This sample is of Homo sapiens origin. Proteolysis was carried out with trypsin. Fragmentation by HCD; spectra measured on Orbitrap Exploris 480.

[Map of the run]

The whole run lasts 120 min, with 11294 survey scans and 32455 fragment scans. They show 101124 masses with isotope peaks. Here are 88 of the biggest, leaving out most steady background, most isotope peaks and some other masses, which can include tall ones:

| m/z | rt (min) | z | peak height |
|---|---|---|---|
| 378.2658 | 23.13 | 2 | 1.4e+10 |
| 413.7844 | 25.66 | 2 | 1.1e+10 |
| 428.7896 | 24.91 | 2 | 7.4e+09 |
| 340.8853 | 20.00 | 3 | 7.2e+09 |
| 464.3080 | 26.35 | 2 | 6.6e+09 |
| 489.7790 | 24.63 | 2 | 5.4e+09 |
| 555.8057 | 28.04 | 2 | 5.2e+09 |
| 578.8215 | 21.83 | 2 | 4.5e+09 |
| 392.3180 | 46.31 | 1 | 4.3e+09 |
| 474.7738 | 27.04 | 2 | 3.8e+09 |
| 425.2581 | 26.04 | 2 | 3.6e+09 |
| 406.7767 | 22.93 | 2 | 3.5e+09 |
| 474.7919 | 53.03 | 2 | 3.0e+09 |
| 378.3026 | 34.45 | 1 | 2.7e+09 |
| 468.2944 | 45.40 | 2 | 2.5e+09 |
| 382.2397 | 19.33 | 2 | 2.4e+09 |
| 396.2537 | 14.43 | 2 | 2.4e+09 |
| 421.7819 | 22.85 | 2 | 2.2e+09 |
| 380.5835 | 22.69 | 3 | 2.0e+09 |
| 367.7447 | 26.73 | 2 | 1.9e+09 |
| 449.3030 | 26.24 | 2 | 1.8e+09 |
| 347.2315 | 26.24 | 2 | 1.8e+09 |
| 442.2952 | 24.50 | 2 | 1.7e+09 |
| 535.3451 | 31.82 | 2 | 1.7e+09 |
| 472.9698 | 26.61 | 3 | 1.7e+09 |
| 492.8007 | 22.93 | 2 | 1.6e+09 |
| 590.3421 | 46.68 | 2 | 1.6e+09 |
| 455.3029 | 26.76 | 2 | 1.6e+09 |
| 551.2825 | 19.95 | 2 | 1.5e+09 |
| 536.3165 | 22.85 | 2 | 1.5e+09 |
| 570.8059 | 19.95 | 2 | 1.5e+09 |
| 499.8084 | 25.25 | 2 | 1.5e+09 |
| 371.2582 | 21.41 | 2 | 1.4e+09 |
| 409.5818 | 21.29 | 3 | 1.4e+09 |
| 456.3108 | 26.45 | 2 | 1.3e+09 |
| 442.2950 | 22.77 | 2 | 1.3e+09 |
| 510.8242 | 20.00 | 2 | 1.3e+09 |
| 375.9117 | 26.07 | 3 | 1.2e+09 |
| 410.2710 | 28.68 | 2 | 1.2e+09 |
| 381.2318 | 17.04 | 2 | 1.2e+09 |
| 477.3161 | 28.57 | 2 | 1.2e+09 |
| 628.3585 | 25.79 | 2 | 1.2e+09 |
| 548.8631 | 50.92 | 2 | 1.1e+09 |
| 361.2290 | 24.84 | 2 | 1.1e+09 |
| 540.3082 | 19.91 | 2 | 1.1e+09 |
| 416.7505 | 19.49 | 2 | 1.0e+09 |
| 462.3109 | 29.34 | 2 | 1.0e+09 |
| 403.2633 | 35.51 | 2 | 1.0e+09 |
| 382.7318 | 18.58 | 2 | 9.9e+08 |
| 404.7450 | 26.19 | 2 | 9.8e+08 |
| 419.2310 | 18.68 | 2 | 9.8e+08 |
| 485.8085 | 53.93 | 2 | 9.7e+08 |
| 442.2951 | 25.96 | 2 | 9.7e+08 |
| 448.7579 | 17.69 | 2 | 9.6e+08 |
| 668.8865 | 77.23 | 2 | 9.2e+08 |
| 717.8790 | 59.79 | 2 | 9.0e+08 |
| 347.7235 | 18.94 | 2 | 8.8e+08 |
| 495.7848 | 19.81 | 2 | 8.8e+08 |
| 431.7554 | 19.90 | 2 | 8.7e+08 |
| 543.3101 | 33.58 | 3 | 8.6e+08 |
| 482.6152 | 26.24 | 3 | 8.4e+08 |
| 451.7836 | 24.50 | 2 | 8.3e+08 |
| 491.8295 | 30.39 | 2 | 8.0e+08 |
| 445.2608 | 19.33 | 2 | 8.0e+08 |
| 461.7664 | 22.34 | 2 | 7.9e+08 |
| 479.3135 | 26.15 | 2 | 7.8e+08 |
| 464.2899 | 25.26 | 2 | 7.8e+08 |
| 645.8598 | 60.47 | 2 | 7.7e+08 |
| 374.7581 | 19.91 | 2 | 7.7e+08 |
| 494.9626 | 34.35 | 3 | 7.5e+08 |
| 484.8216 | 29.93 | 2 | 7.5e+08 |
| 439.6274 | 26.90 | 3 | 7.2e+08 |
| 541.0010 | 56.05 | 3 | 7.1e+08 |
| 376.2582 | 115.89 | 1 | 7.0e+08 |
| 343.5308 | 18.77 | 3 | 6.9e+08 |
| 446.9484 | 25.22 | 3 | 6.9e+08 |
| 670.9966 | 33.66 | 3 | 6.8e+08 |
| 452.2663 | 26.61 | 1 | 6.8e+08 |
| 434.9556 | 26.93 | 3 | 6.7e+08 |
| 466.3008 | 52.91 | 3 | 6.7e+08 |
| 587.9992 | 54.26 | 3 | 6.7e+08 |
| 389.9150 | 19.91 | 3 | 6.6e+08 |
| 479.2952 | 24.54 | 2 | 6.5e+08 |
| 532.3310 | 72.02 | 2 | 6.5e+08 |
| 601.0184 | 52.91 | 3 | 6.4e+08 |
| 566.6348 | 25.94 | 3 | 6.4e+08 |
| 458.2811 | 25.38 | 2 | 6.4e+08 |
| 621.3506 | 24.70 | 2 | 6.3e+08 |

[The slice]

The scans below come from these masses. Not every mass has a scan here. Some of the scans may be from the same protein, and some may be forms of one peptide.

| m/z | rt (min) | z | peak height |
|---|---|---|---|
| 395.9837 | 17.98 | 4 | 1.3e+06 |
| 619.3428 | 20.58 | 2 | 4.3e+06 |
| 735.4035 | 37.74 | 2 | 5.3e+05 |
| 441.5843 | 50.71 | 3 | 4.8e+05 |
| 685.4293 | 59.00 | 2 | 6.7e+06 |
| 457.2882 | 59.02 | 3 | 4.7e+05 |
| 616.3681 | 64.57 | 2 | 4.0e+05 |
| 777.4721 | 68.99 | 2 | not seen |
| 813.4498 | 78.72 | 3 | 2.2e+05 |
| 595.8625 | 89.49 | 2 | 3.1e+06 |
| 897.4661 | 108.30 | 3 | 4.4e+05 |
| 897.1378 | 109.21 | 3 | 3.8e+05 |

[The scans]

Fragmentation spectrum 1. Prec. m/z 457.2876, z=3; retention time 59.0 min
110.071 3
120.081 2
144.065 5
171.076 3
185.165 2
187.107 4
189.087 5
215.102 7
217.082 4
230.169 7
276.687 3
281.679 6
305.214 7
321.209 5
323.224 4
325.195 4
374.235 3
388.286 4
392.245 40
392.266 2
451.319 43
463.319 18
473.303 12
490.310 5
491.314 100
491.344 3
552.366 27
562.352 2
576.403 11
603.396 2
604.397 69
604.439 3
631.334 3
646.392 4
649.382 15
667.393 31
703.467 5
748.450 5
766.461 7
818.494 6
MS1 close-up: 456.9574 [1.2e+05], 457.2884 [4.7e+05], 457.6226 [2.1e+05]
Ions assigned: internal VD-CO at 187.107 | internal DT-CO at 189.087 | internal VD at 215.102 | internal DT at 217.082 | y2^2 at 276.687 | tag ion at 305.214 | y3-H2O^2 at 325.195 | b1 at 392.245 | y1 at 451.319 | a2 at 463.319 | b2-H2O at 473.303 | b2 at 491.314 | y2 at 552.366 | a3 at 576.403 | b3 at 604.397 | y3-H2O at 649.382 | y3 at 667.393 | b4 at 703.467 | y4-H2O at 748.450 | y4 at 766.461 | b5 at 818.494
Sequence: (tmtpro)-SVIVDTK(tmtpro)
Estimated probability: 0.98

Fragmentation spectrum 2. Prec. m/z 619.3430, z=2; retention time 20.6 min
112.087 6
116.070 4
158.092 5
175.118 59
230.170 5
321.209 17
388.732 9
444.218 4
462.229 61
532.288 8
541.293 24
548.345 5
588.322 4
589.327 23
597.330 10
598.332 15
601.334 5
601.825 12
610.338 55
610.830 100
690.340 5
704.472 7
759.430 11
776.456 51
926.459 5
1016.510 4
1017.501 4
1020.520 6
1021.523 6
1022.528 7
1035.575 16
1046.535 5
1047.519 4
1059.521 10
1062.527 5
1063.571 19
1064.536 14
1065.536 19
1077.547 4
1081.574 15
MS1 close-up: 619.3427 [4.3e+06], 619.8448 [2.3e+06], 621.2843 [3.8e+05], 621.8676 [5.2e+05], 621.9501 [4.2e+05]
Ions assigned: imm R-NH3 at 112.087 | y1-NH3 at 158.092 | y1 at 175.118 | b4^2 at 388.732 | y4-H2O at 444.218 | y4 at 462.229 | b7^2 at 532.288 | b2 at 548.345 | p-H2O^2 at 610.338 | p-NH3^2 at 610.830 | y6 at 690.340 | b4-NH3 at 759.430 | b4 at 776.456 | a7 at 1035.575 | b7-NH3 at 1046.535 | b7 at 1063.571
Sequence: (tmtpro)-SRLDGTER
Estimated probability: 0.70
Also possible: none of these, 0.30

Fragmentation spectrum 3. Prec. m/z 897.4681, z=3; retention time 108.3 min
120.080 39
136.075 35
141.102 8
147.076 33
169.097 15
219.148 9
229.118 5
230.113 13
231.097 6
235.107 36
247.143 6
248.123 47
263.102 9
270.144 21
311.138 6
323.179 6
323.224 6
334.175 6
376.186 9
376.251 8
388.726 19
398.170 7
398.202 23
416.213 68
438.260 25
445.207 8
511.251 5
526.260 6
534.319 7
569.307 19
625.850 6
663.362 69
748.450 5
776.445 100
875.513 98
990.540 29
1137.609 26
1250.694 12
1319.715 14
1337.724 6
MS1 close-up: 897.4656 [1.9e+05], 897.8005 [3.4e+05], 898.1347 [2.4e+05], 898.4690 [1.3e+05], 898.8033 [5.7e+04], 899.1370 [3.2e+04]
Ions assigned: imm F at 120.080 | imm Y at 136.075 | internal PA-CO at 141.102 | y1 at 147.076 | internal PA at 169.097 | internal FV-CO at 219.148 | internal VE at 229.118 | y2-H2O at 230.113 | y2-NH3 at 231.097 | internal N(deam)F-CO at 235.107 | internal FV at 247.143 | y2 at 248.123 | internal N(deam)F at 263.102 | internal PAT at 270.144 | internal YF at 311.138 | internal N(deam)FL at 376.186 | b1 at 376.251 | internal SYF at 398.170 | y4-H2O at 398.202 | y4 at 416.213 | internal FLSY at 511.251 | y5-H2O at 526.260 | b3 at 534.319 | b4 at 663.362 | a5 at 748.450 | b5 at 776.445 | b6 at 875.513 | b7 at 990.540 | b8 at 1137.609 | b9 at 1250.694 | b10-H2O at 1319.715 | b10 at 1337.724
Sequence: (tmtpro)-AGTELVN(deam)FLSYFVELGTQPATQ
Estimated probability: 0.99

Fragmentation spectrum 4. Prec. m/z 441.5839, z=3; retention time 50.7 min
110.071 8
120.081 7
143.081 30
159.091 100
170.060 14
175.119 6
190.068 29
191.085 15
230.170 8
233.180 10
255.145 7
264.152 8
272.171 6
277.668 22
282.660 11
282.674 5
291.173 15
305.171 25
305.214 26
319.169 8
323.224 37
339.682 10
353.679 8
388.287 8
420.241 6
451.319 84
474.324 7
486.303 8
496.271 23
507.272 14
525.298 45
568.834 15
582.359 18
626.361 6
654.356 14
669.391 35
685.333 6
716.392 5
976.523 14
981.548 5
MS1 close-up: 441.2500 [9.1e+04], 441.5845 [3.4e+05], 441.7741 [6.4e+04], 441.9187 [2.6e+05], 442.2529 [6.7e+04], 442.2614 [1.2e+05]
Ions assigned: no ion series assigned
Sequence: not identified

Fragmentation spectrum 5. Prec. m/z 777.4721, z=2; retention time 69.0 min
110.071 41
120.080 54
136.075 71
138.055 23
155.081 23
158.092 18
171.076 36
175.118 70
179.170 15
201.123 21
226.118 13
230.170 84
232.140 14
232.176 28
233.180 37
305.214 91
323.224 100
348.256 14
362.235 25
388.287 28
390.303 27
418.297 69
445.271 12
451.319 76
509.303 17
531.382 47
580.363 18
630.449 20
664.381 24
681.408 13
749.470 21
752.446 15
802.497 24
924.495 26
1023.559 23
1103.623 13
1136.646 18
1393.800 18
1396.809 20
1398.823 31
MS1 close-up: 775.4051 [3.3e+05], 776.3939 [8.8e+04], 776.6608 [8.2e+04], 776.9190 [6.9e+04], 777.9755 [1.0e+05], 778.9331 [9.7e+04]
Ions assigned: tag ion at 305.214 | a1 at 390.303 | b1 at 418.297 | y1 at 451.319 | b2 at 531.382 | y2 at 580.363 | b3 at 630.449 | y3-NH3 at 664.381 | y3 at 681.408 | y4 at 752.446 | b5 at 802.497 | y6 at 924.495 | y7 at 1023.559 | b8 at 1103.623 | y8 at 1136.646
Sequence: (tmtpro)-IIVGDATEK(tmtpro)
Estimated probability: 0.99

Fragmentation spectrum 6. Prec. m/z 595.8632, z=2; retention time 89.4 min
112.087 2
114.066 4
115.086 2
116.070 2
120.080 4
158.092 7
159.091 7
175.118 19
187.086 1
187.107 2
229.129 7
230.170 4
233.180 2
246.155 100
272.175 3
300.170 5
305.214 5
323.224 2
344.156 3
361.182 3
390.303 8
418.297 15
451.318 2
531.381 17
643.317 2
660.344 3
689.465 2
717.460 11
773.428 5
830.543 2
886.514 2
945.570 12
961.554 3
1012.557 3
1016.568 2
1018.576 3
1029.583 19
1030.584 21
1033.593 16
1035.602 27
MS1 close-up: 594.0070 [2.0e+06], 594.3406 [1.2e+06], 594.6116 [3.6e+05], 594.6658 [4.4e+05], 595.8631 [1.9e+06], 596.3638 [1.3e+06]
Ions assigned: imm R-NH3 at 112.087 | y1-NH3 at 158.092 | imm W at 159.091 | y1 at 175.118 | y2-NH3 at 229.129 | y2 at 246.155 | internal LW-CO at 272.175 | internal LW at 300.170 | tag ion at 305.214 | y3-NH3 at 344.156 | y3 at 361.182 | a1 at 390.303 | b1 at 418.297 | b2 at 531.381 | y5-NH3 at 643.317 | y5 at 660.344 | a3 at 689.465 | b3 at 717.460 | y6 at 773.428 | b4 at 830.543 | b5 at 945.570
Sequence: (tmtpro)-ILWIDAR
Estimated probability: 0.99

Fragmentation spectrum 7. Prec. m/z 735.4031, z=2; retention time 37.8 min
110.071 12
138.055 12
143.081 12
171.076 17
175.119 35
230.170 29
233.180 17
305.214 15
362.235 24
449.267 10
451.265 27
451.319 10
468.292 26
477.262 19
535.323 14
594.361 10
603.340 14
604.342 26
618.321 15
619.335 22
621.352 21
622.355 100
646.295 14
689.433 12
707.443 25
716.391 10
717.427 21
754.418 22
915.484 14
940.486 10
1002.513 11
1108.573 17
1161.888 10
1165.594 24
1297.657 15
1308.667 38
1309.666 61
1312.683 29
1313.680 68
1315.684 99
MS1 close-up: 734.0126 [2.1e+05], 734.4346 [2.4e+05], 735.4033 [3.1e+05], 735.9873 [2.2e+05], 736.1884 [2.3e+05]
Ions assigned: y1 at 175.119 | tag ion at 305.214 | b1 at 362.235 | y4-NH3 at 451.265 | y4 at 468.292 | b5 at 716.391 | y8 at 754.418 | b8 at 915.484 | y10 at 940.486 | b9 at 1002.513 | y12 at 1108.573
Sequence: (tmtpro)-GPAGEAGASPPVR
Estimated probability: 0.99

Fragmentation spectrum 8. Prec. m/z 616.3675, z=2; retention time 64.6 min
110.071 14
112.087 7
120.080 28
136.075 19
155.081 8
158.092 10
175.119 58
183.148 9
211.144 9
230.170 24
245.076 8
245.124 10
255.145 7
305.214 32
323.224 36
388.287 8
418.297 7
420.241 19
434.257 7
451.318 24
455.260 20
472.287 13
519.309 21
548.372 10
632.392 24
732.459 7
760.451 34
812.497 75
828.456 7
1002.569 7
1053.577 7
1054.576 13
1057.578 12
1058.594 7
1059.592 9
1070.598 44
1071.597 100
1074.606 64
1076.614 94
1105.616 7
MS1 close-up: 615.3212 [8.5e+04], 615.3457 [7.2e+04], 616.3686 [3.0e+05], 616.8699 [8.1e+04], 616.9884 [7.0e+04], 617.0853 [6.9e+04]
Ions assigned: imm R-NH3 at 112.087 | y1-NH3 at 158.092 | y1 at 175.119 | y2-NH3 at 245.124 | tag ion at 305.214 | b1 at 420.241 | y4-NH3 at 455.260 | y4 at 472.287 | b2 at 519.309 | b3 at 632.392 | a4 at 732.459 | b4 at 760.451 | y7 at 812.497
Sequence: (tmtpro)-DVLQPLSR
Estimated probability: 0.98

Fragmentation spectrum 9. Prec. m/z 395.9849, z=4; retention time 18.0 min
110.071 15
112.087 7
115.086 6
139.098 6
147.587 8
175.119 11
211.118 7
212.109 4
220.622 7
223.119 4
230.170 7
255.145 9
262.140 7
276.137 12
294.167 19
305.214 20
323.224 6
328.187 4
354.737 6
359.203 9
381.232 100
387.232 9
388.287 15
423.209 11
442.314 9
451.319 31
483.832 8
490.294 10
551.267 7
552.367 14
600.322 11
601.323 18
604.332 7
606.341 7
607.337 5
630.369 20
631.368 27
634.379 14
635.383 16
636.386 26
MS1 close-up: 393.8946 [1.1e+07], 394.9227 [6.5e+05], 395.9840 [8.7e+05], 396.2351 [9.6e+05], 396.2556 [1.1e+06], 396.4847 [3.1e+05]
Ions assigned: imm H at 110.071 | imm R-NH3 at 112.087 | b2^2 at 147.587 | b3^2 at 212.109 | b4^2 at 276.137 | b2 at 294.167 | tag ion at 305.214 | b3 at 423.209 | y2^2 at 442.314 | y1 at 451.319 | b4 at 551.267
Sequence: RHEQM(ox)K(tmtpro)K(tmtpro)
Estimated probability: 0.98

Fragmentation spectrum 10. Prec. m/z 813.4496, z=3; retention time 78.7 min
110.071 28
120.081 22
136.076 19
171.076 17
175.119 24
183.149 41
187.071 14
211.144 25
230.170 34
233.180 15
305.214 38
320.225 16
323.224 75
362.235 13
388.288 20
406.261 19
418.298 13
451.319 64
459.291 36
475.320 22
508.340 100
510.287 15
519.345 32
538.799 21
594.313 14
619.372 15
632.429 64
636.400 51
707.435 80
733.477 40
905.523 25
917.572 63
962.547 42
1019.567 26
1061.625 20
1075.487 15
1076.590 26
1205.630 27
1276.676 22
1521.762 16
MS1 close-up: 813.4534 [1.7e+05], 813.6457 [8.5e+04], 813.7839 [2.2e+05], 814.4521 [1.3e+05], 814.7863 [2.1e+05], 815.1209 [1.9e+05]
Ions assigned: internal PL-CO at 183.149 | internal GE at 187.071 | internal PL at 211.144 | tag ion at 305.214 | b1 at 406.261 | y1 at 451.319 | y6^2 at 459.291 | y2 at 508.340 | b2 at 519.345 | y3-NH3 at 619.372 | b3 at 632.429 | y3 at 636.400 | y4 at 707.435 | b4 at 733.477 | b6 at 905.523 | y6 at 917.572 | b7 at 962.547 | b8 at 1019.567 | y8 at 1061.625 | b9 at 1076.590 | b10 at 1205.630 | b11 at 1276.676 | b14 at 1521.762
Sequence: (tmtpro)-TLLTGDGGGEATGSPLAQGK(tmtpro)
Estimated probability: 0.99

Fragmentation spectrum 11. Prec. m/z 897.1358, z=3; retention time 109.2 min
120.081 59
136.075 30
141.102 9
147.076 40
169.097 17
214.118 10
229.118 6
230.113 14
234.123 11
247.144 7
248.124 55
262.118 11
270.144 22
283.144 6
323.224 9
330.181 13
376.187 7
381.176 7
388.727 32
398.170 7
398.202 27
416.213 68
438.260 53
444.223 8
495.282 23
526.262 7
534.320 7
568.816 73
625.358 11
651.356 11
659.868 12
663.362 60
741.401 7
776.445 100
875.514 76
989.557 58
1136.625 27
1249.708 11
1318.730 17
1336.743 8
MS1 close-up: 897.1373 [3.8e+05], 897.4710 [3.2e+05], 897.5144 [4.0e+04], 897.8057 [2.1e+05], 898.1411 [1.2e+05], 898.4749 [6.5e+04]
Compared with scan 3, this peptide measures about 1.00 Da lighter. Recurring here: scan 3's b3, b4, b5, b6, y1, y2 and y4. Moved by the same mass: scan 3's b7 to 989.557, b8 to 1136.625, b9 to 1249.708, b10 to 1336.743.
Ions assigned: imm F at 120.081 | imm Y at 136.075 | internal PA-CO at 141.102 | y1 at 147.076 | internal PA at 169.097 | internal VN at 214.118 | internal VE at 229.118 | y2-H2O at 230.113 | internal NF-CO at 234.123 | internal FV at 247.144 | y2 at 248.124 | internal NF at 262.118 | internal PAT at 270.144 | internal FVE at 376.187 | internal SYF at 398.170 | y4-H2O at 398.202 | y4 at 416.213 | y5-H2O at 526.262 | b3 at 534.320 | b4 at 663.362 | b5 at 776.445 | b6 at 875.514 | b7 at 989.557 | b8 at 1136.625 | b9 at 1249.708 | b10-H2O at 1318.730 | b10 at 1336.743
Sequence: (tmtpro)-AGTELVNFLSYFVELGTQPATQ
Estimated probability: 0.99

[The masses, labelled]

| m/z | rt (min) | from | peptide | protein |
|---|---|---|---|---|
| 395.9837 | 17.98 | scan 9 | RHEQM(ox)K(tmtpro)K(tmtpro) | SEPTIN7 |
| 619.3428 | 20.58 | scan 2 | (tmtpro)-SRLDGTER (uncertain) | LRP1, if the peptide is right |
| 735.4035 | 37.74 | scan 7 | (tmtpro)-GPAGEAGASPPVR | SNTB2 |
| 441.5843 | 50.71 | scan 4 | unlabelled | - |
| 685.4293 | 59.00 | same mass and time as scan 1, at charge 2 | (tmtpro)-SVIVDTK(tmtpro) | LRP1 (or a close relative) |
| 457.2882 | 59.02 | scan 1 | (tmtpro)-SVIVDTK(tmtpro) | LRP1 (or a close relative) |
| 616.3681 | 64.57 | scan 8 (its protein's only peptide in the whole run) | (tmtpro)-DVLQPLSR | BARGIN (or a close relative) (rests on one peptide) |
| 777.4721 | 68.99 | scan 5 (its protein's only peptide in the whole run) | (tmtpro)-IIVGDATEK(tmtpro) | RBM17 (rests on one peptide) |
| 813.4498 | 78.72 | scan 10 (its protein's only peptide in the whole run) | (tmtpro)-TLLTGDGGGEATGSPLAQGK(tmtpro) | MPRIP (rests on one peptide) |
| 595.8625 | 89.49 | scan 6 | (tmtpro)-ILWIDAR | LRP1 |
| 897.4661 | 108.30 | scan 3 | (tmtpro)-AGTELVN(deam)FLSYFVELGTQPATQ | APOA2 |
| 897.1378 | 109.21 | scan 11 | (tmtpro)-AGTELVNFLSYFVELGTQPATQ | APOA2 |

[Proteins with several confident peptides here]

- Scans 1 and 6: 2 peptides of Prolow-density lipoprotein receptor-related protein 1 (LRP1, Q07954). These scans cover residues 1448-1454 and 3181-3187 of its 4544 residues. 1 of the peptides could also come from a close relative. Scan 2 may belong here too.